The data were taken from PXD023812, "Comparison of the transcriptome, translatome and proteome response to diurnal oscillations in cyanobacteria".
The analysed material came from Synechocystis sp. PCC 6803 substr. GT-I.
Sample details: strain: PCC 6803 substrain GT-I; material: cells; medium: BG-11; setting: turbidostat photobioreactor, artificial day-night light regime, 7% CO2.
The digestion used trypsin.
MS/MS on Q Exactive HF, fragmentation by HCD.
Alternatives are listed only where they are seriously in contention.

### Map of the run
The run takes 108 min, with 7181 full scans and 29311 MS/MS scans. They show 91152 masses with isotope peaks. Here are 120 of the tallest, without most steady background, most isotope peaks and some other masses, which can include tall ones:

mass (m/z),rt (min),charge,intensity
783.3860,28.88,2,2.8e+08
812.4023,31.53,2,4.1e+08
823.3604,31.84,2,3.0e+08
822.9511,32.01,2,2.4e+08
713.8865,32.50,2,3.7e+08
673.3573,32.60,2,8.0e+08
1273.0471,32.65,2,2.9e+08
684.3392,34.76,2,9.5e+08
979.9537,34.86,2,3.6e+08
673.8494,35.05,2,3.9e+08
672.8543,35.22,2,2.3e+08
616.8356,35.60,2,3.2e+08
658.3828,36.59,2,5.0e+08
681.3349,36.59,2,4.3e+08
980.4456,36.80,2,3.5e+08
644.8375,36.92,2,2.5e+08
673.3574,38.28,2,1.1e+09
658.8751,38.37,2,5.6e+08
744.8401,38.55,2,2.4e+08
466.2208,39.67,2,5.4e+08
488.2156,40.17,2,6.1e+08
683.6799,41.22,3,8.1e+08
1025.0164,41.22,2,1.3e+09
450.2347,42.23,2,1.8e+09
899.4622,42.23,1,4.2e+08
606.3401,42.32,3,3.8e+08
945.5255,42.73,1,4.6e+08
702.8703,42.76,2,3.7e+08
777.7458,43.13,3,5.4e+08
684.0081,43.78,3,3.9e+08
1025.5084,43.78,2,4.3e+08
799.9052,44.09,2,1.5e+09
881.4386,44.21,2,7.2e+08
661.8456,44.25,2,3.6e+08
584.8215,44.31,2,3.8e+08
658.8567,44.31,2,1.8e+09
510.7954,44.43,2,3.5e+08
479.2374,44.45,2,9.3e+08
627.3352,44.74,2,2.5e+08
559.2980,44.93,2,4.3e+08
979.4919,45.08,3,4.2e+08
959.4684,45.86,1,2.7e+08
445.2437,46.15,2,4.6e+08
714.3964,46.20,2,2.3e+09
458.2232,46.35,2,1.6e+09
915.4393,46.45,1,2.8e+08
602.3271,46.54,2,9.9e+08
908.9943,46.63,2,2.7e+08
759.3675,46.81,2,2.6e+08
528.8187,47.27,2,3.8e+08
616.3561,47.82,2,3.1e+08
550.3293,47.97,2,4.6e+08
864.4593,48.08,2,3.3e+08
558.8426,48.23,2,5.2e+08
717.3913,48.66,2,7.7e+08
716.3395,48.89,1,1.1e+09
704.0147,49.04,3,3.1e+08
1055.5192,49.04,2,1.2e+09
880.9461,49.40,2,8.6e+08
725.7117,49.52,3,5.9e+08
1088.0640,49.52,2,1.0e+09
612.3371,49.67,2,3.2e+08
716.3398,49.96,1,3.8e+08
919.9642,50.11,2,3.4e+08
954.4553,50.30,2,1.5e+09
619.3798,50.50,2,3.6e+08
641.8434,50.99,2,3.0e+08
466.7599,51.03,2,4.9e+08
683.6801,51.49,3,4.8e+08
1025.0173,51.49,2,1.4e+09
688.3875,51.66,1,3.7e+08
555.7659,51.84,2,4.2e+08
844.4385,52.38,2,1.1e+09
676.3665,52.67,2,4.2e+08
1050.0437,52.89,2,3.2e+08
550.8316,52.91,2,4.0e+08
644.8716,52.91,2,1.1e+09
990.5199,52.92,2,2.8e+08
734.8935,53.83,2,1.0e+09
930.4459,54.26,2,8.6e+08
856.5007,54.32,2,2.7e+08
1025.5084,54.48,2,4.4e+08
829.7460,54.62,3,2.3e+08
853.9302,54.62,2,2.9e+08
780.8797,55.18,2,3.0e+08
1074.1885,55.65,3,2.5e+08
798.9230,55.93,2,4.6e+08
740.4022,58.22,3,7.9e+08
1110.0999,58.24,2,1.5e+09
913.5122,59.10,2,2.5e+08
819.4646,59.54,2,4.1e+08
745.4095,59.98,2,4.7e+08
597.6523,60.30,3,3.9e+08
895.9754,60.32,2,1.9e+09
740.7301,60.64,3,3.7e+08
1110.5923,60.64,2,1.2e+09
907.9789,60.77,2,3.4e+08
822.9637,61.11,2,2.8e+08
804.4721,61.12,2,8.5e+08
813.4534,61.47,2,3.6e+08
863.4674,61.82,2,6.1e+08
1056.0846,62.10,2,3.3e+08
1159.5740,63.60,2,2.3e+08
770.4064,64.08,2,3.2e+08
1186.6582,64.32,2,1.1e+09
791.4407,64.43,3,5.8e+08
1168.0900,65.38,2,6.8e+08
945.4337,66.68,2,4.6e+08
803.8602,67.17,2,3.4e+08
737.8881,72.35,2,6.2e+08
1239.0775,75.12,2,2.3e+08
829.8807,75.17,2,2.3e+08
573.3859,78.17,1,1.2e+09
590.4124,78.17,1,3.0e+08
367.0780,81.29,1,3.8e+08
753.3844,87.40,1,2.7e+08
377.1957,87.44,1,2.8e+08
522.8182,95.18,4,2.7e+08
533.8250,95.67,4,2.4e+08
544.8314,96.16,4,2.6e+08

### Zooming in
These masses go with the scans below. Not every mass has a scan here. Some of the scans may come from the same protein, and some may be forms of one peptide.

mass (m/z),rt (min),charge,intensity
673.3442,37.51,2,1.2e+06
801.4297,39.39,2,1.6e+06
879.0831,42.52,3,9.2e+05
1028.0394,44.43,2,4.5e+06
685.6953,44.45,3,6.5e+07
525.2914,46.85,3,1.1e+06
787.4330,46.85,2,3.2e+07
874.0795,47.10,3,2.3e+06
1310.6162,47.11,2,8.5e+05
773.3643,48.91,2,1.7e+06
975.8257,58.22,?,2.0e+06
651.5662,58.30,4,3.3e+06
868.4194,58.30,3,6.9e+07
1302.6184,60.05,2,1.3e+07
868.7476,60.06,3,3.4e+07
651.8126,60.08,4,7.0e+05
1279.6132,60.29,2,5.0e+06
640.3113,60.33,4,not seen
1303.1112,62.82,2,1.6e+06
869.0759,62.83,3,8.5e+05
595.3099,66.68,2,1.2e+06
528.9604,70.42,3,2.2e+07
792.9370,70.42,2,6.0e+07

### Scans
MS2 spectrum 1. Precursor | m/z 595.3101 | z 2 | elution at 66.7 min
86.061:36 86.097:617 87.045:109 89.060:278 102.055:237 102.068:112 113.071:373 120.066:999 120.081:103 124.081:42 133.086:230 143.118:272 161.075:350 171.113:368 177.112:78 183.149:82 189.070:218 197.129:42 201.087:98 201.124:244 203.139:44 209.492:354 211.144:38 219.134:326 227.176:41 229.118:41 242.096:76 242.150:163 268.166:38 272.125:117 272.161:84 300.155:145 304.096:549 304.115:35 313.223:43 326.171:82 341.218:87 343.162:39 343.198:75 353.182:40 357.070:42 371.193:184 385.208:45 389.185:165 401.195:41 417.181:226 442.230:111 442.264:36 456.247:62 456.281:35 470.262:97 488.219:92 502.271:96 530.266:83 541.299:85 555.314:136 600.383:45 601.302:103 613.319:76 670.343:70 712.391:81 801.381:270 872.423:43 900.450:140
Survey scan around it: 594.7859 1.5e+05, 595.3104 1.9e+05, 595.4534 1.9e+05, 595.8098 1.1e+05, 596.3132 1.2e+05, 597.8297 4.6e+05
Interpretation: GMDILAEAVAVT, probability 99%
Source protein: Chaperonin GroEL 1 (groEL1, Q05972)
Peak assignments:
86.061 36 none
86.097 617 L/I immonium
87.045 109 none
89.060 278 none
102.055 237 y1-H2O+
102.068 112 none
113.071 373 none
120.066 999 y1+
120.081 103 none
124.081 42 none
133.086 230 none
143.118 272 internal AV-CO
161.075 350 a2+
171.113 368 internal AV
177.112 78 none
183.149 82 none
189.070 218 b2+
197.129 42 none
201.087 98 internal AE
201.124 244 y2-H2O+
203.139 44 none
209.492 354 none
211.144 38 none
219.134 326 y2+
227.176 41 internal IL
229.118 41 internal DI
242.096 76 none
242.150 163 internal AVA
268.166 38 none
272.125 117 internal AEA
272.161 84 y3-H2O+
300.155 145 internal EAV
304.096 549 b3+
304.115 35 none
313.223 43 none
326.171 82 none
341.218 87 internal AVAV
343.162 39 none
343.198 75 none
353.182 40 none
357.070 42 none
371.193 184 internal AEAV
385.208 45 internal LAEA
389.185 165 a4+
401.195 41 none
417.181 226 b4+
442.230 111 none
442.264 36 y5-H2O+
456.247 62 none
456.281 35 none
470.262 97 none
488.219 92 none
502.271 96 a5+
530.266 83 b5+
541.299 85 none
555.314 136 none
600.383 45 none
601.302 103 b6+
613.319 76 none
670.343 70 none
712.391 81 none
801.381 270 b8+
872.423 43 none
900.450 140 b9+

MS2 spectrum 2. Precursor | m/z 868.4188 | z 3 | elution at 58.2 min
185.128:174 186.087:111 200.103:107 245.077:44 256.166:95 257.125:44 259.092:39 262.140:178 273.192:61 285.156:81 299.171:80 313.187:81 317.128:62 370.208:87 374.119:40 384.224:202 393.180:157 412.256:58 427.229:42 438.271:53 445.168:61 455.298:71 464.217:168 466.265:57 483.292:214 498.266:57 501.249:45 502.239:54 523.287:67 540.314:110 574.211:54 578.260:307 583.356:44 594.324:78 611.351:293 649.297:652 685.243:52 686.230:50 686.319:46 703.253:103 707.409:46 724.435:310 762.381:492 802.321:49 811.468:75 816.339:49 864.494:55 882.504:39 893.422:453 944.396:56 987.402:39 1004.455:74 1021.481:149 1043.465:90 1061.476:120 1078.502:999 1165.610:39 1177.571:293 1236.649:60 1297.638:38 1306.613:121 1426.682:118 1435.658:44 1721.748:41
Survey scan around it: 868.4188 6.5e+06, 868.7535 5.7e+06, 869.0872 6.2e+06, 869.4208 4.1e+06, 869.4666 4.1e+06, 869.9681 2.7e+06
Interpretation: AIAQVGAISAGNDEEVGQMIANAMDK, probability 99%
Source protein: Chaperonin GroEL 1 (groEL1, Q05972)
Peak assignments:
185.128 174 b2+
186.087 111 internal GQ
200.103 107 internal AQ
245.077 44 internal DE
256.166 95 b3+
257.125 44 internal ANA
259.092 39 internal EE
262.140 178 y2+
273.192 61 none
285.156 81 internal QVG
299.171 80 internal AQV
313.187 81 internal IAQ
317.128 62 internal GQM
370.208 87 internal IANA
374.119 40 internal DEE
384.224 202 b4+
393.180 157 y3+
412.256 58 internal IAQV
427.229 42 none
438.271 53 none
445.168 61 none
455.298 71 a5+
464.217 168 y4+
466.265 57 b5-NH3+
483.292 214 b5+
498.266 57 none
501.249 45 none
502.239 54 y9-H2O++
523.287 67 b6-NH3+
540.314 110 b6+
574.211 54 none
578.260 307 y5+
583.356 44 a7+
594.324 78 b7-NH3+
611.351 293 b7+
649.297 652 y6+
685.243 52 none
686.230 50 none
686.319 46 none
703.253 103 none
707.409 46 b8-NH3+
724.435 310 b8+
762.381 492 y7+
802.321 49 none
811.468 75 b9+
816.339 49 none
864.494 55 b10-H2O+
882.504 39 b10+
893.422 453 y8+
944.396 56 none
987.402 39 none
1004.455 74 y9-NH3+
1021.481 149 y9+
1043.465 90 none
1061.476 120 y10-NH3+
1078.502 999 y10+
1165.610 39 none
1177.571 293 y11+
1236.649 60 none
1297.638 38 b14+
1306.613 121 y12+
1426.682 118 b15+
1435.658 44 y13+
1721.748 41 y16+

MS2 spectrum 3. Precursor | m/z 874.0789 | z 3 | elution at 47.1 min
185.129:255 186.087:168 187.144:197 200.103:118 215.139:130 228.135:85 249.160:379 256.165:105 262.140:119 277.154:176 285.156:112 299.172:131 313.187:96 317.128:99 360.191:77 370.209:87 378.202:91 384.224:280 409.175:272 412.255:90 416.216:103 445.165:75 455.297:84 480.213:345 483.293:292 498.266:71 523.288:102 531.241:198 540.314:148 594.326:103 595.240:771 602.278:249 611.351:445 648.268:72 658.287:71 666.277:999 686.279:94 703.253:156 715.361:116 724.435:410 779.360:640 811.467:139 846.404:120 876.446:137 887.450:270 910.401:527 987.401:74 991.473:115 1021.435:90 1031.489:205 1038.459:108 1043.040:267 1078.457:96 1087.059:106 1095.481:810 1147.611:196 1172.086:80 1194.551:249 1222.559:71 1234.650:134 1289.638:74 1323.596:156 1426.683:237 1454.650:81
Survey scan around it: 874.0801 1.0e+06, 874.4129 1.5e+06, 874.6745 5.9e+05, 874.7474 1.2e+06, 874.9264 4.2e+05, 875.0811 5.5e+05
Compared with scan 2, the neutral mass is about 16.98 Da heavier. Shared peaks include scan 2's b4+, b5+, b6+, b7+, b8+, b9+, b15+ and y2+. Moved by the same mass: scan 2's y5+ to 595.240, y6+ to 666.277, y7+ to 779.360, y8+ to 910.401, y9+ to 1038.459.
Interpretation: AIAQVGAISAGNDEEVGQMIAN(deam)AM(ox)DK, probability 99%
Source protein: Chaperonin GroEL 1 (groEL1, Q05972)
Peak assignments:
185.129 255 b2+
186.087 168 internal GQ
187.144 197 none
200.103 118 internal AQ
215.139 130 none
228.135 85 internal QV
249.160 379 none
256.165 105 b3+
262.140 119 y2+
277.154 176 none
285.156 112 internal QVG
299.172 131 internal AQV
313.187 96 internal IAQ
317.128 99 internal GQM
360.191 77 none
370.209 87 none
378.202 91 none
384.224 280 b4+
409.175 272 y3+
412.255 90 internal IAQV
416.216 103 y4-CH4SO+
445.165 75 none
455.297 84 a5+
480.213 345 y4+
483.293 292 b5+
498.266 71 none
523.288 102 b6-NH3+
531.241 198 y5-CH4SO+
540.314 148 b6+
594.326 103 b7-NH3+
595.240 771 y5+
602.278 249 y6-CH4SO+
611.351 445 b7+
648.268 72 y6-H2O+
658.287 71 none
666.277 999 y6+
686.279 94 none
703.253 156 none
715.361 116 y7-CH4SO+
724.435 410 b8+
779.360 640 y7+
811.467 139 b9+
846.404 120 y8-CH4SO+
876.446 137 none
887.450 270 none
910.401 527 y8+
987.401 74 none
991.473 115 none
1021.435 90 y9-NH3+
1031.489 205 y10-CH4SO+
1038.459 108 y9+
1043.040 267 none
1078.457 96 y10-NH3+
1087.059 106 none
1095.481 810 y10+
1147.611 196 none
1172.086 80 none
1194.551 249 y11+
1222.559 71 none
1234.650 134 none
1289.638 74 none
1323.596 156 y12+
1426.683 237 b15+
1454.650 81 none

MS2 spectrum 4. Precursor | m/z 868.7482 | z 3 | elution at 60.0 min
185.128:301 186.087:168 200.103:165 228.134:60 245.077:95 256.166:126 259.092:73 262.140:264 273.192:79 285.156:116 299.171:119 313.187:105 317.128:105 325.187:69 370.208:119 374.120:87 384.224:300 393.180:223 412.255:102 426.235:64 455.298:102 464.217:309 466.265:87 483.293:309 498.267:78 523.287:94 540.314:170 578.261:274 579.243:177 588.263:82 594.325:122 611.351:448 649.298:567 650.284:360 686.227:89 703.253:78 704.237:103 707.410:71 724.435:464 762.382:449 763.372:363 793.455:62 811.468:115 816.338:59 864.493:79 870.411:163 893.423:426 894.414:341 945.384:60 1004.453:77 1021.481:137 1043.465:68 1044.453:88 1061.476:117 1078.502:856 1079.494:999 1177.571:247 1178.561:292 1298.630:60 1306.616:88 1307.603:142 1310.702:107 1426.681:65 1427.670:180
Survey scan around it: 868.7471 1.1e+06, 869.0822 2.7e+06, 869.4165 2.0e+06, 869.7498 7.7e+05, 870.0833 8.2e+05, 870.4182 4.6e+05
Against scan 2, the neutral mass is about 0.99 Da heavier. Shared peaks include that scan's y5+, y6+, y7+, y8+, y9+, y10+, y11+ and y12+. Moved by the same mass: scan 2's b14+ to 1298.630, b15+ to 1427.670.
Interpretation: AIAQVGAISAGN(deam)DEEVGQMIANAMDK, probability 95%
Source protein: Chaperonin GroEL 1 (groEL1, Q05972)
Peak assignments:
185.128 301 b2+
186.087 168 internal GQ
200.103 165 internal AQ
228.134 60 internal QV
245.077 95 internal DE
256.166 126 b3+
259.092 73 internal EE
262.140 264 y2+
273.192 79 none
285.156 116 internal QVG
299.171 119 internal AQV
313.187 105 internal IAQ
317.128 105 internal GQM
325.187 69 none
370.208 119 internal IANA
374.120 87 internal DEE
384.224 300 b4+
393.180 223 y3+
412.255 102 internal IAQV
426.235 64 none
455.298 102 a5+
464.217 309 y4+
466.265 87 b5-NH3+
483.293 309 b5+
498.267 78 none
523.287 94 b6-NH3+
540.314 170 b6+
578.261 274 y5+
579.243 177 none
588.263 82 none
594.325 122 b7-NH3+
611.351 448 b7+
649.298 567 y6+
650.284 360 none
686.227 89 none
703.253 78 none
704.237 103 none
707.410 71 b8-NH3+
724.435 464 b8+
762.382 449 y7+
763.372 363 none
793.455 62 b9-H2O+
811.468 115 b9+
816.338 59 none
864.493 79 b10-H2O+
870.411 163 none
893.423 426 y8+
894.414 341 none
945.384 60 none
1004.453 77 y9-NH3+
1021.481 137 y9+
1043.465 68 none
1044.453 88 none
1061.476 117 y21++
1078.502 856 y10+
1079.494 999 none
1177.571 247 y11+
1178.561 292 none
1298.630 60 b14+
1306.616 88 y12+
1307.603 142 none
1310.702 107 none
1426.681 65 none
1427.670 180 b15+

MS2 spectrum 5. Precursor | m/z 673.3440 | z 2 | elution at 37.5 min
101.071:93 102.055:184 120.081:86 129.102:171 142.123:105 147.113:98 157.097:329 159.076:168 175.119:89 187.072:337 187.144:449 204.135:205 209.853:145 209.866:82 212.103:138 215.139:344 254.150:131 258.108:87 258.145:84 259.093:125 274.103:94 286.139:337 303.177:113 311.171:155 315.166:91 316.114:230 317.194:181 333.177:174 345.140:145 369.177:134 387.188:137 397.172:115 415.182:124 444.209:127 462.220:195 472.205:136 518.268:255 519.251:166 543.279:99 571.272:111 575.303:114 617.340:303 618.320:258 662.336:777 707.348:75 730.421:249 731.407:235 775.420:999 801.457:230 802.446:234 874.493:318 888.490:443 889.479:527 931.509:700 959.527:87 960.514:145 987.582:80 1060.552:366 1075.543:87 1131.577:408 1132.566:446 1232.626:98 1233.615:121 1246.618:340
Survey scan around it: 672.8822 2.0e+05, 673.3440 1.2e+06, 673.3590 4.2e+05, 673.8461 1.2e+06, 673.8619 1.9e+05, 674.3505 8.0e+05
Interpretation: VGQ(deam)EGVISLEEGK, probability 99%
Source protein: Chaperonin GroEL 1 (groEL1, Q05972)
Peak assignments:
101.071 93 none
102.055 184 E immonium
120.081 86 none
129.102 171 a2+
142.123 105 none
147.113 98 y1+
157.097 329 b2+
159.076 168 internal GQ(deam)-CO
175.119 89 none
187.072 337 internal GQ(deam)
187.144 449 none
204.135 205 y2+
209.853 145 none
209.866 82 none
212.103 138 none
215.139 344 none
254.150 131 none
258.108 87 none
258.145 84 a3+
259.093 125 internal Q(deam)E
274.103 94 none
286.139 337 b3+
303.177 113 none
311.171 155 none
315.166 91 y3-H2O+
316.114 230 internal GQ(deam)E
317.194 181 none
333.177 174 y3+
345.140 145 none
369.177 134 none
387.188 137 a4+
397.172 115 b4-H2O+
415.182 124 b4+
444.209 127 y4-H2O+
462.220 195 y4+
472.205 136 b5+
518.268 255 none
519.251 166 none
543.279 99 a6+
571.272 111 b6+
575.303 114 y5+
617.340 303 none
618.320 258 none
662.336 777 y6+
707.348 75 none
730.421 249 none
731.407 235 none
775.420 999 y7+
801.457 230 none
802.446 234 none
874.493 318 y8+
888.490 443 none
889.479 527 none
931.509 700 y9+
959.527 87 none
960.514 145 none
987.582 80 none
1060.552 366 y10+
1075.543 87 none
1131.577 408 none
1132.566 446 none
1232.626 98 none
1233.615 121 none
1246.618 340 y12+

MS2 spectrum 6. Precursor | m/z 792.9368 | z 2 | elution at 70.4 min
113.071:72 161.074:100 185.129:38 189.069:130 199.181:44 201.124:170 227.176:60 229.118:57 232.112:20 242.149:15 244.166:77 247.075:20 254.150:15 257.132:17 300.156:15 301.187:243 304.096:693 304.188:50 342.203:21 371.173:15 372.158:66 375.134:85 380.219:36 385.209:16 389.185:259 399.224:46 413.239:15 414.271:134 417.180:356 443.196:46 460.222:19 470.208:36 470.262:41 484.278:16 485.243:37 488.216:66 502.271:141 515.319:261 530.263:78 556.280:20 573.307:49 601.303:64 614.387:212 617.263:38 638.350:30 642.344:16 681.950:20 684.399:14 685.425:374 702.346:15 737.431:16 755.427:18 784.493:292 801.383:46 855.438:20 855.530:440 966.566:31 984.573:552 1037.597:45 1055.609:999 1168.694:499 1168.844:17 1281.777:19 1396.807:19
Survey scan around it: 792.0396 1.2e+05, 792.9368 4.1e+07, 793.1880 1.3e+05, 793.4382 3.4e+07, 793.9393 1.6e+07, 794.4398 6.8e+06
Relative to scan 1, the neutral mass is about 395.25 Da heavier. The peaks in common include scan 1's b2+, b3+, b4+, b5+, b6+ and b8+. Shifted by that mass: scan 1's y1+ to 515.319 (y5+ here), y2+ to 614.387 (y6+ here).
Interpretation: GMDILAEAVAVTLGPK, probability 99%
Source protein: Chaperonin GroEL 1 (groEL1, Q05972)
Peak assignments:
113.071 72 none
161.074 100 a2+
185.129 38 internal LA
189.069 130 b2+
199.181 44 internal IL-CO
201.124 170 internal VT
227.176 60 internal IL
229.118 57 internal DI
232.112 20 none
242.149 15 internal AVA
244.166 77 y2+
247.075 20 internal MD
254.150 15 none
257.132 17 none
300.156 15 internal EAV
301.187 243 y3+
304.096 693 b3+
304.188 50 none
342.203 21 internal DIL
371.173 15 none
372.158 66 none
375.134 85 none
380.219 36 none
385.209 16 internal LAEA
389.185 259 a4+
399.224 46 none
413.239 15 internal DILA
414.271 134 y4+
417.180 356 b4+
443.196 46 none
460.222 19 none
470.208 36 none
470.262 41 none
484.278 16 y10-NH3++
485.243 37 none
488.216 66 none
502.271 141 a5+
515.319 261 y5+
530.263 78 b5+
556.280 20 none
573.307 49 a6+
601.303 64 b6+
614.387 212 y6+
617.263 38 none
638.350 30 none
642.344 16 none
681.950 20 none
684.399 14 none
685.425 374 y7+
702.346 15 none
737.431 16 none
755.427 18 y15-H2O++
784.493 292 y8+
801.383 46 b8+
855.438 20 none
855.530 440 y9+
966.566 31 y10-H2O+
984.573 552 y10+
1037.597 45 y11-H2O+
1055.609 999 y11+
1168.694 499 y12+
1168.844 17 none
1281.777 19 y13+
1396.807 19 y14+

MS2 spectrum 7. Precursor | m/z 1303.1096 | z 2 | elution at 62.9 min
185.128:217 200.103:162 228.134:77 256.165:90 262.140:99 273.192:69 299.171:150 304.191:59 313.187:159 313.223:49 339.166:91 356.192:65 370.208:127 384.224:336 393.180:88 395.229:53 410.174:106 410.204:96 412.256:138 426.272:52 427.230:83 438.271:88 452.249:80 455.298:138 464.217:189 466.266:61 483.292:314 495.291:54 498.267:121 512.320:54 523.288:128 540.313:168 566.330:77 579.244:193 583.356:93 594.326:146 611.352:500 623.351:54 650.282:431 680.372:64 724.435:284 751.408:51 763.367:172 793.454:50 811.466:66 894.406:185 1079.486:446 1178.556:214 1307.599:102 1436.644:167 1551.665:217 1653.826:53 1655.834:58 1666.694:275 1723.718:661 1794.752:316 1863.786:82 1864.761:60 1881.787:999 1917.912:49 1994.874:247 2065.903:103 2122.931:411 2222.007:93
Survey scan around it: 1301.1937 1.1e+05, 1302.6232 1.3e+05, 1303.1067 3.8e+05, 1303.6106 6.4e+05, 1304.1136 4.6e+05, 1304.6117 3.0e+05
Against scan 4, the neutral mass is about 0.98 Da heavier. The peaks in common include that scan's b5+, b6+, b7+, b8+, b9+, y2+, y3+ and y4+. Moved by the same mass: that scan's y5+ to 579.244, y6+ to 650.282, y7+ to 763.367, y8+ to 894.406, y10+ to 1079.486.
Interpretation: AIAQVGAISAGN(deam)DEEVGQMIAN(deam)AMDK, probability 99%
Source protein: Chaperonin GroEL 1 (groEL1, Q05972)
Peak assignments:
185.128 217 b2+
200.103 162 internal AQ
228.134 77 internal QV
256.165 90 b3+
262.140 99 y2+
273.192 69 none
299.171 150 internal AQV
304.191 59 none
313.187 159 internal IAQ
313.223 49 none
339.166 91 none
356.192 65 internal AQVG
370.208 127 none
384.224 336 b4+
393.180 88 y3+
395.229 53 none
410.174 106 none
410.204 96 none
412.256 138 internal IAQV
426.272 52 none
427.230 83 none
438.271 88 none
452.249 80 none
455.298 138 a5+
464.217 189 y4+
466.266 61 b5-NH3+
483.292 314 b5+
495.291 54 none
498.267 121 none
512.320 54 a6+
523.288 128 b6-NH3+
540.313 168 b6+
566.330 77 none
579.244 193 y5+
583.356 93 a7+
594.326 146 b7-NH3+
611.352 500 b7+
623.351 54 none
650.282 431 y6+
680.372 64 none
724.435 284 b8+
751.408 51 none
763.367 172 y7+
793.454 50 b9-H2O+
811.466 66 b9+
894.406 185 y8+
1079.486 446 y10+
1178.556 214 y11+
1307.599 102 y12+
1436.644 167 y13+
1551.665 217 y14+
1653.826 53 none
1655.834 58 none
1666.694 275 y15+
1723.718 661 y16+
1794.752 316 y17+
1863.786 82 y18-H2O+
1864.761 60 y18-NH3+
1881.787 999 y18+
1917.912 49 none
1994.874 247 y19+
2065.903 103 y20+
2122.931 411 y21+
2222.007 93 y22+

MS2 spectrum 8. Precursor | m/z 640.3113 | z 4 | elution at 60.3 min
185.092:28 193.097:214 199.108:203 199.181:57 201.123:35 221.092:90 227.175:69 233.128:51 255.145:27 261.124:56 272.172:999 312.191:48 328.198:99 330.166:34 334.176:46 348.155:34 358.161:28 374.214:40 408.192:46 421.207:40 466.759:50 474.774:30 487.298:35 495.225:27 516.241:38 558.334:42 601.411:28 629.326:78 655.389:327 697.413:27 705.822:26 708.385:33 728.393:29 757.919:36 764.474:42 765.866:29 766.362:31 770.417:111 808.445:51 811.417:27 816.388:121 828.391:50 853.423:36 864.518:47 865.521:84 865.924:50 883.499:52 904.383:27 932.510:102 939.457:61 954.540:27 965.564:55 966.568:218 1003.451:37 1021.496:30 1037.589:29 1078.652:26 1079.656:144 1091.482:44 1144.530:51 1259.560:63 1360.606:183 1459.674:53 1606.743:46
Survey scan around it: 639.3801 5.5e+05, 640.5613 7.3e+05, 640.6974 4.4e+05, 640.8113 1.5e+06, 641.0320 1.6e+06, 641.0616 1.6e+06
Interpretation: GYISPYFVTDAERMEAVLEDPR, probability 99%
Source protein: Chaperonin GroEL 1 (groEL1, Q05972)
Peak assignments:
185.092 28 none
193.097 214 a2+
199.108 203 none
199.181 57 none
201.123 35 none
221.092 90 b2+
227.175 69 none
233.128 51 none
255.145 27 y2-NH3+
261.124 56 none
272.172 999 y2+
312.191 48 none
328.198 99 none
330.166 34 none
334.176 46 b3+
348.155 34 internal SPY
358.161 28 internal LED
374.214 40 none
408.192 46 internal PYF
421.207 40 b4+
466.759 50 none
474.774 30 none
487.298 35 none
495.225 27 internal SPYF
516.241 38 y4+
558.334 42 none
601.411 28 none
629.326 78 y5+
655.389 327 none
697.413 27 none
705.822 26 none
708.385 33 none
728.393 29 y6+
757.919 36 none
764.474 42 none
765.866 29 y13++
766.362 31 y13++ M+1
770.417 111 none
808.445 51 none
811.417 27 none
816.388 121 y14++
828.391 50 b7+
853.423 36 none
864.518 47 none
865.521 84 none
865.924 50 y15++
883.499 52 none
904.383 27 none
932.510 102 none
939.457 61 y16++
954.540 27 none
965.564 55 none
966.568 218 none
1003.451 37 none
1021.496 30 none
1037.589 29 none
1078.652 26 none
1079.656 144 none
1091.482 44 none
1144.530 51 none
1259.560 63 none
1360.606 183 none
1459.674 53 none
1606.743 46 none

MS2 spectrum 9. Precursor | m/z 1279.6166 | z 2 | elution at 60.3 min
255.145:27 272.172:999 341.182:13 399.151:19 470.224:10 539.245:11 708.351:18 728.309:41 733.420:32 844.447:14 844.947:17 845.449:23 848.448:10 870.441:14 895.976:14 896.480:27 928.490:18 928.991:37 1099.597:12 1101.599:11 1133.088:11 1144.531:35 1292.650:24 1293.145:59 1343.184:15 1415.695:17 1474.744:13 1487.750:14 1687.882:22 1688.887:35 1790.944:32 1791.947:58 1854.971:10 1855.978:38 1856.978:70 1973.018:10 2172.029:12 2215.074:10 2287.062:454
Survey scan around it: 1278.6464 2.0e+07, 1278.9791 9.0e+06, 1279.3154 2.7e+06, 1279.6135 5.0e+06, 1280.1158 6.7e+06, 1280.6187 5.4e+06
Interpretation: GYISPYFVTDAERMEAVLEDPR, probability 60%
Source protein: Chaperonin GroEL 1 (groEL1, Q05972), if the peptide is right
Peak assignments:
255.145 27 y2-NH3+
272.172 999 y2+
341.182 13 none
399.151 19 none
470.224 10 none
539.245 11 none
708.351 18 y12++
728.309 41 none
733.420 32 none
844.447 14 none
844.947 17 none
845.449 23 none
848.448 10 none
870.441 14 none
895.976 14 none
896.480 27 none
928.490 18 none
928.991 37 none
1099.597 12 none
1101.599 11 none
1133.088 11 none
1144.531 35 none
1292.650 24 none
1293.145 59 none
1343.184 15 none
1415.695 17 y12+
1474.744 13 none
1487.750 14 none
1687.882 22 none
1688.887 35 none
1790.944 32 none
1791.947 58 none
1854.971 10 none
1855.978 38 none
1856.978 70 none
1973.018 10 none
2172.029 12 b19+
2215.074 10 none
2287.062 454 b20+

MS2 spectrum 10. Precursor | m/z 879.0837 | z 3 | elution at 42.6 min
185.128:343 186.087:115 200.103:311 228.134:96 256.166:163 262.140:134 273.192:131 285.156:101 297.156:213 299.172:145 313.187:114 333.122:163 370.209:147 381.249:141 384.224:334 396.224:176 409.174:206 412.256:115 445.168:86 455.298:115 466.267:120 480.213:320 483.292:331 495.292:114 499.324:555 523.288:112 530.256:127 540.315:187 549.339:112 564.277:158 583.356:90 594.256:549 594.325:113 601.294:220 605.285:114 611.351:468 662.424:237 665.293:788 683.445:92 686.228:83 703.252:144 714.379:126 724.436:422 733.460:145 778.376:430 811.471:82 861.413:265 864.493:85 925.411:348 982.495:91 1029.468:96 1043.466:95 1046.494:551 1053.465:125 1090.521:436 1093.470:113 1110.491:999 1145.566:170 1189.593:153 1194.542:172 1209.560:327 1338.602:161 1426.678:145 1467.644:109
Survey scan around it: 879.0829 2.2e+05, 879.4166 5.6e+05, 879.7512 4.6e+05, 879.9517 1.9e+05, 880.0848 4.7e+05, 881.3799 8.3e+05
Compared with scan 3, this peptide measures about 15.01 Da heavier. The peaks in common include that scan's b6+, b7+, b8+, b9+, b15+, y2+, y3+ and y4+. Moved by the same mass: scan 3's y8+ to 925.411, y9+ to 1053.465, y10+ to 1110.491, y11+ to 1209.560, y12+ to 1338.602.
Interpretation: AIAQVGAISAGNDEEVGQM(ox)IANAM(ox)DK, probability 99%
Source protein: Chaperonin GroEL 1 (groEL1, Q05972)
Peak assignments:
185.128 343 b2+
186.087 115 internal GQ
200.103 311 internal AQ
228.134 96 internal QV
256.166 163 b3+
262.140 134 y2+
273.192 131 none
285.156 101 internal QVG
297.156 213 none
299.172 145 internal AQV
313.187 114 internal IAQ
333.122 163 internal GQM(ox)
370.209 147 internal IANA
381.249 141 none
384.224 334 b4+
396.224 176 none
409.174 206 y3+
412.256 115 internal IAQV
445.168 86 none
455.298 115 a5+
466.267 120 b5-NH3+
480.213 320 y4+
483.292 331 b5+
495.292 114 none
499.324 555 none
523.288 112 b6-NH3+
530.256 127 y5-CH4SO+
540.315 187 b6+
549.339 112 none
564.277 158 none
583.356 90 a7+
594.256 549 y5+
594.325 113 b7-NH3+
601.294 220 y6-CH4SO+
605.285 114 y11++
611.351 468 b7+
662.424 237 none
665.293 788 y6+
683.445 92 none
686.228 83 none
703.252 144 none
714.379 126 y7-CH4SO+
724.436 422 b8+
733.460 145 none
778.376 430 y7+
811.471 82 b9+
861.413 265 y8-CH4SO+
864.493 85 b10-H2O+
925.411 348 y8+
982.495 91 none
1029.468 96 none
1043.466 95 none
1046.494 551 y10-CH4SO+
1053.465 125 y9+
1090.521 436 none
1093.470 113 y10-NH3+
1110.491 999 y10+
1145.566 170 y11-CH4SO+
1189.593 153 none
1194.542 172 none
1209.560 327 y11+
1338.602 161 y12+
1426.678 145 b15+
1467.644 109 y13+

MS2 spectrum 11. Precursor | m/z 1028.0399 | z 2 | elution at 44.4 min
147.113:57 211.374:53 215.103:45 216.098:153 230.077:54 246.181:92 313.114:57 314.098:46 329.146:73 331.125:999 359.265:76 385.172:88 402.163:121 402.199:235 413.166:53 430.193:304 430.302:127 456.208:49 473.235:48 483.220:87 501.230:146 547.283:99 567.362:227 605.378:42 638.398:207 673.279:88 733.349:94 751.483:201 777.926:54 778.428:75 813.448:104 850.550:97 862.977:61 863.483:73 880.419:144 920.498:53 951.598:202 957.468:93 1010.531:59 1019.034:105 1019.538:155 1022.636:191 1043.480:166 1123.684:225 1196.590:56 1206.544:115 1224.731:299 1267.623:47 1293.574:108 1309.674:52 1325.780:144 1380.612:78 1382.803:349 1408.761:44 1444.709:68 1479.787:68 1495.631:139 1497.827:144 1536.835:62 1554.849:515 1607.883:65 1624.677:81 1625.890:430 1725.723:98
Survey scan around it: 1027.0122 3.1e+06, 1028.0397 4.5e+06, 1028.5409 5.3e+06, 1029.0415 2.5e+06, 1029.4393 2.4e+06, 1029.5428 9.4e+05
Interpretation: TNDVAGDGTTTATVLAHAIVK, probability 99%
Source protein: Chaperonin GroEL 1 (groEL1, Q05972)
Peak assignments:
147.113 57 y1+
211.374 53 none
215.103 45 internal DV
216.098 153 b2+
230.077 54 internal ND
246.181 92 y2+
313.114 57 b3-H2O+
314.098 46 b3-NH3+
329.146 73 internal NDV
331.125 999 b3+
359.265 76 y3+
385.172 88 none
402.163 121 none
402.199 235 a4+
413.166 53 b4-NH3+
430.193 304 b4+
430.302 127 y4+
456.208 49 none
473.235 48 a5+
483.220 87 b5-H2O+
501.230 146 b5+
547.283 99 none
567.362 227 y5+
605.378 42 none
638.398 207 y6+
673.279 88 b7+
733.349 94 none
751.483 201 y7+
777.926 54 y16++
778.428 75 y16++ M+1
813.448 104 y17++
850.550 97 y8+
862.977 61 y18++
863.483 73 y18++ M+1
880.419 144 none
920.498 53 y19++
951.598 202 y9+
957.468 93 none
1010.531 59 none
1019.034 105 precursor-H2O++
1019.538 155 precursor-H2O++ M+1
1022.636 191 y10+
1043.480 166 none
1123.684 225 y11+
1196.590 56 none
1206.544 115 none
1224.731 299 y12+
1267.623 47 none
1293.574 108 none
1309.674 52 none
1325.780 144 y13+
1380.612 78 none
1382.803 349 y14+
1408.761 44 none
1444.709 68 none
1479.787 68 none
1495.631 139 none
1497.827 144 y15+
1536.835 62 y16-H2O+
1554.849 515 y16+
1607.883 65 y17-H2O+
1624.677 81 none
1625.890 430 y17+
1725.723 98 none

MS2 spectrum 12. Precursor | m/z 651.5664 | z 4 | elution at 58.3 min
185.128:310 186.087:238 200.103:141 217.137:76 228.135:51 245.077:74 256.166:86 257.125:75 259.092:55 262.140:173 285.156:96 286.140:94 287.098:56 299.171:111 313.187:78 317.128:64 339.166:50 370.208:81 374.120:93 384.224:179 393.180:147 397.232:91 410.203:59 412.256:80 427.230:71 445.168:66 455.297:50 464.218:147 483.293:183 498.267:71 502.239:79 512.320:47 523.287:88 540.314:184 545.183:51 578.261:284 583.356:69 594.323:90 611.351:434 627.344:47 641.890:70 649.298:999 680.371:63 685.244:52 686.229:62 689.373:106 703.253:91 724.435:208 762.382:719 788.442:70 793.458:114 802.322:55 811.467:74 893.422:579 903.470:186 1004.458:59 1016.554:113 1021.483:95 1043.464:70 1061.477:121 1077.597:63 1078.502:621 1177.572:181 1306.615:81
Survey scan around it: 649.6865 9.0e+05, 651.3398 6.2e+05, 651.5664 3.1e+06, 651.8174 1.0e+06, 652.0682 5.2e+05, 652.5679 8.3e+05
Same neutral mass as scan 2, in a different charge state and at about the same time. Shared peaks include scan 2's y5+, y6+, y7+, y8+, y9+, y10+, y11+ and y12+.
Interpretation: AIAQVGAISAGNDEEVGQMIANAMDK, probability 99%
Source protein: Chaperonin GroEL 1 (groEL1, Q05972)
Peak assignments:
185.128 310 b2+
186.087 238 internal GQ
200.103 141 internal AQ
217.137 76 none
228.135 51 internal QV
245.077 74 internal DE
256.166 86 b3+
257.125 75 internal ANA
259.092 55 internal EE
262.140 173 y2+
285.156 96 internal QVG
286.140 94 internal EVG
287.098 56 internal GND
299.171 111 internal AQV
313.187 78 internal IAQ
317.128 64 internal GQM
339.166 50 none
370.208 81 internal IANA
374.120 93 internal DEE
384.224 179 b4+
393.180 147 y3+
397.232 91 none
410.203 59 none
412.256 80 internal IAQV
427.230 71 none
445.168 66 none
455.297 50 a5+
464.218 147 y4+
483.293 183 b5+
498.267 71 none
502.239 79 y9-H2O++
512.320 47 a6+
523.287 88 b6-NH3+
540.314 184 b6+
545.183 51 none
578.261 284 y5+
583.356 69 a7+
594.323 90 b7-NH3+
611.351 434 b7+
627.344 47 none
641.890 70 none
649.298 999 y6+
680.371 63 none
685.244 52 none
686.229 62 none
689.373 106 none
703.253 91 none
724.435 208 b8+
762.382 719 y7+
788.442 70 none
793.458 114 b9-H2O+
802.322 55 none
811.467 74 b9+
893.422 579 y8+
903.470 186 none
1004.458 59 y9-NH3+
1016.554 113 none
1021.483 95 y9+
1043.464 70 none
1061.477 121 y10-NH3+
1077.597 63 none
1078.502 621 y10+
1177.572 181 y11+
1306.615 81 y12+

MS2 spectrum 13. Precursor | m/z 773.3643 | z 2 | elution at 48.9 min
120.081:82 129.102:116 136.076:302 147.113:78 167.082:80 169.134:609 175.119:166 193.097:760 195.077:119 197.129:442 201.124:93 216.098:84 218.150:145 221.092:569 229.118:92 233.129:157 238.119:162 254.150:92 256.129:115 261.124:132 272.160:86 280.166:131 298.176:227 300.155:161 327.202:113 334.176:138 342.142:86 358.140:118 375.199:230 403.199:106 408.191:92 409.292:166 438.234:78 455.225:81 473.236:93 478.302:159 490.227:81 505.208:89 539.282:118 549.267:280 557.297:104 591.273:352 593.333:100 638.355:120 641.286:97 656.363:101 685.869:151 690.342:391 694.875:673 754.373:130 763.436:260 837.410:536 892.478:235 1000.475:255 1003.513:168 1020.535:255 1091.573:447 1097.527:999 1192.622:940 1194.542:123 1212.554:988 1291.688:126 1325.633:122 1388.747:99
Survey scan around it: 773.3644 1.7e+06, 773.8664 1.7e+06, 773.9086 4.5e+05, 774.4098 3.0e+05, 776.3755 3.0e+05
Interpretation: GYIS(fo)PYFVTDAER, probability 90%
Source protein: Chaperonin GroEL 1 (groEL1, Q05972)
Peak assignments:
120.081 82 F immonium
129.102 116 none
136.076 302 Y immonium
147.113 78 none
167.082 80 none
169.134 609 none
175.119 166 y1+
193.097 760 a2+
195.077 119 none
197.129 442 none
201.124 93 internal VT
216.098 84 none
218.150 145 none
221.092 569 b2+
229.118 92 internal IS(fo)
233.129 157 internal PY-CO
238.119 162 none
254.150 92 none
256.129 115 none
261.124 132 internal PY
272.160 86 none
280.166 131 none
298.176 227 none
300.155 161 none
327.202 113 none
334.176 138 b3+
342.142 86 none
358.140 118 none
375.199 230 y3+
403.199 106 none
408.191 92 internal PYF
409.292 166 none
438.234 78 none
455.225 81 none
473.236 93 none
478.302 159 none
490.227 81 y4+
505.208 89 none
539.282 118 none
549.267 280 y9++
557.297 104 none
591.273 352 y5+
593.333 100 none
638.355 120 none
641.286 97 none
656.363 101 none
685.869 151 none
690.342 391 y6+
694.875 673 none
754.373 130 none
763.436 260 none
837.410 536 y7+
892.478 235 none
1000.475 255 y8+
1003.513 168 none
1020.535 255 none
1091.573 447 none
1097.527 999 y9+
1192.622 940 none
1194.542 123 y10-H2O+
1212.554 988 y10+
1291.688 126 none
1325.633 122 y11+
1388.747 99 none

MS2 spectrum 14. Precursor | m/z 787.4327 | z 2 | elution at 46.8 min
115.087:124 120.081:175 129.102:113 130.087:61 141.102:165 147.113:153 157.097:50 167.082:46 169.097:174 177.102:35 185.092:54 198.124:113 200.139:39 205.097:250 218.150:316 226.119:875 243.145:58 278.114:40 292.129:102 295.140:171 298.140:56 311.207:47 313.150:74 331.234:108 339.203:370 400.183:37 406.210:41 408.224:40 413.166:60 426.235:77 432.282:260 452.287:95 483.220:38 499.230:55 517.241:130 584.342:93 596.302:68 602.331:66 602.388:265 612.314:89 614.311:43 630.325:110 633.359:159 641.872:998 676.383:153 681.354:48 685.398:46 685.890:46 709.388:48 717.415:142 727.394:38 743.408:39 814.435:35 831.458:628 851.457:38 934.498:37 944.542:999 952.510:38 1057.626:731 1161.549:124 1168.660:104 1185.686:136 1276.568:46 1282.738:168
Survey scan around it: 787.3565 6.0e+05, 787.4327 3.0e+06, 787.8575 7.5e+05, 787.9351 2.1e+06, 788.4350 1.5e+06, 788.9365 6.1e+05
Interpretation: FGSPQIINDGITIAK, probability 99%
Source protein: Chaperonin GroEL 1 (groEL1, Q05972)
Peak assignments:
115.087 124 none
120.081 175 F immonium
129.102 113 y1-H2O+
130.087 61 y1-NH3+
141.102 165 none
147.113 153 y1+
157.097 50 internal SP-CO
167.082 46 internal SP-H2O
169.097 174 none
177.102 35 a2+
185.092 54 internal SP
198.124 113 internal PQ-CO
200.139 39 y2-H2O+
205.097 250 b2+
218.150 316 y2+
226.119 875 internal PQ
243.145 58 none
278.114 40 none
292.129 102 b3+
295.140 171 internal SPQ-H2O
298.140 56 none
311.207 47 none
313.150 74 internal SPQ
331.234 108 y3+
339.203 370 internal PQI
400.183 37 internal INDG
406.210 41 none
408.224 40 none
413.166 60 none
426.235 77 internal SPQI
432.282 260 y4+
452.287 95 internal PQII
483.220 38 none
499.230 55 b5-H2O+
517.241 130 b5+
584.342 93 y11-H2O++
596.302 68 none
602.331 66 a6+
602.388 265 y6+
612.314 89 b6-H2O+
614.311 43 none
630.325 110 b6+
633.359 159 y12-NH3++
641.872 998 y12++
676.383 153 y13-H2O++
681.354 48 internal PQIIND
685.398 46 none
685.890 46 none
709.388 48 none
717.415 142 y7+
727.394 38 none
743.408 39 b7+
814.435 35 y8-NH3+
831.458 628 y8+
851.457 38 none
934.498 37 none
944.542 999 y9+
952.510 38 none
1057.626 731 y10+
1161.549 124 none
1168.660 104 y11-NH3+
1185.686 136 y11+
1276.568 46 none
1282.738 168 y12+

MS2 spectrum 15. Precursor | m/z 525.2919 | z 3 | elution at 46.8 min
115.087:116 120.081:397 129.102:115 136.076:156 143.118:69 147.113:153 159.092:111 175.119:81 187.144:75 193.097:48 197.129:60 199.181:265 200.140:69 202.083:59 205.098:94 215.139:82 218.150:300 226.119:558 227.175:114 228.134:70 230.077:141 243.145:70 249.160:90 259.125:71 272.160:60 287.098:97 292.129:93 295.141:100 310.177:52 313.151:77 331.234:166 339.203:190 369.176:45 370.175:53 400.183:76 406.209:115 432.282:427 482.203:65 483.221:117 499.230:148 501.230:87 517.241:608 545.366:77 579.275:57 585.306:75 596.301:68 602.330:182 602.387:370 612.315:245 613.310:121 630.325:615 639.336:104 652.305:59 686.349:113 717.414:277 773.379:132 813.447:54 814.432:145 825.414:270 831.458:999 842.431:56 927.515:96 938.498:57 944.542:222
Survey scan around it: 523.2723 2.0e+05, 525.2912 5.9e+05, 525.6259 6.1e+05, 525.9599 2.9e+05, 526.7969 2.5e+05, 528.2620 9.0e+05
Same neutral mass as scan 14, in a different charge state and at about the same time. The peaks in common include scan 14's y1+, y2+, y3+, y4+, y6+, y7+, y8+ and y9+.
Interpretation: FGSPQIINDGITIAK, probability 99%
Source protein: Chaperonin GroEL 1 (groEL1, Q05972)
Peak assignments:
115.087 116 none
120.081 397 F immonium
129.102 115 y1-H2O+
136.076 156 none
143.118 69 none
147.113 153 y1+
159.092 111 none
175.119 81 none
187.144 75 internal IT-CO
193.097 48 none
197.129 60 internal IT-H2O
199.181 265 internal II-CO
200.140 69 y2-H2O+
202.083 59 internal ND-CO
205.098 94 b2+
215.139 82 internal IT
218.150 300 y2+
226.119 558 internal PQ
227.175 114 internal II
228.134 70 internal IN
230.077 141 internal ND
243.145 70 none
249.160 90 none
259.125 71 none
272.160 60 internal GIT
287.098 97 internal NDG
292.129 93 b3+
295.141 100 internal SPQ-H2O
310.177 52 none
313.151 77 internal SPQ
331.234 166 y3+
339.203 190 internal PQI
369.176 45 none
370.175 53 internal GSPQ
400.183 76 internal INDG
406.209 115 none
432.282 427 y4+
482.203 65 none
483.221 117 none
499.230 148 b5-H2O+
501.230 87 none
517.241 608 b5+
545.366 77 y5+
579.275 57 none
585.306 75 none
596.301 68 none
602.330 182 a6+
602.387 370 y6+
612.315 245 b6-H2O+
613.310 121 none
630.325 615 b6+
639.336 104 none
652.305 59 none
686.349 113 none
717.414 277 y7+
773.379 132 none
813.447 54 y8-H2O+
814.432 145 y8-NH3+
825.414 270 none
831.458 999 y8+
842.431 56 none
927.515 96 y9-NH3+
938.498 57 none
944.542 222 y9+

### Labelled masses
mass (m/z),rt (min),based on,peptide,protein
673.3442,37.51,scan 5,VGQ(deam)EGVISLEEGK,groEL1
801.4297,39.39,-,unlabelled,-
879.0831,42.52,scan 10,AIAQVGAISAGNDEEVGQM(ox)IANAM(ox)DK,groEL1
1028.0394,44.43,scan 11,TNDVAGDGTTTATVLAHAIVK,groEL1
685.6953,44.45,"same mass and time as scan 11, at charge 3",TNDVAGDGTTTATVLAHAIVK,groEL1
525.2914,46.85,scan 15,FGSPQIINDGITIAK,groEL1
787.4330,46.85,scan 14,FGSPQIINDGITIAK,groEL1
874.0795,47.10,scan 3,AIAQVGAISAGNDEEVGQMIAN(deam)AM(ox)DK,groEL1
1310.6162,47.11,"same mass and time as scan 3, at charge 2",AIAQVGAISAGNDEEVGQMIAN(deam)AM(ox)DK,groEL1
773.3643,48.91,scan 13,GYIS(fo)PYFVTDAER,groEL1
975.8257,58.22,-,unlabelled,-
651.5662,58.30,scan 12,AIAQVGAISAGNDEEVGQMIANAMDK,groEL1
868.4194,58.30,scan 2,AIAQVGAISAGNDEEVGQMIANAMDK,groEL1
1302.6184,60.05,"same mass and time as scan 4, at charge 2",AIAQVGAISAGN(deam)DEEVGQMIANAMDK,groEL1
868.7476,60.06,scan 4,AIAQVGAISAGN(deam)DEEVGQMIANAMDK,groEL1
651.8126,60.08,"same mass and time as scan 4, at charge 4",AIAQVGAISAGN(deam)DEEVGQMIANAMDK,groEL1
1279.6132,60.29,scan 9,GYISPYFVTDAERMEAVLEDPR (uncertain),"groEL1, if the peptide is right"
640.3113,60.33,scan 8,GYISPYFVTDAERMEAVLEDPR,groEL1
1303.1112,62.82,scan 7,AIAQVGAISAGN(deam)DEEVGQMIAN(deam)AMDK,groEL1
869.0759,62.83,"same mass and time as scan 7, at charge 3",AIAQVGAISAGN(deam)DEEVGQMIAN(deam)AMDK,groEL1
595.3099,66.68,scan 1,GMDILAEAVAVT,groEL1
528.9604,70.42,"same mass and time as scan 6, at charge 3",GMDILAEAVAVTLGPK,groEL1
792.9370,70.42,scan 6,GMDILAEAVAVTLGPK,groEL1

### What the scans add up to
- Scans 1, 2, 3, 4, 5, 6, 7, 8, 10, 11, 12, 13, 14 and 15: 8 peptides of Chaperonin GroEL 1 (groEL1, Q05972). These scans cover residues 18-33, 43-57, 80-100, 142-180 and 197-218 of its 541 residues. Scan 9 may belong here too.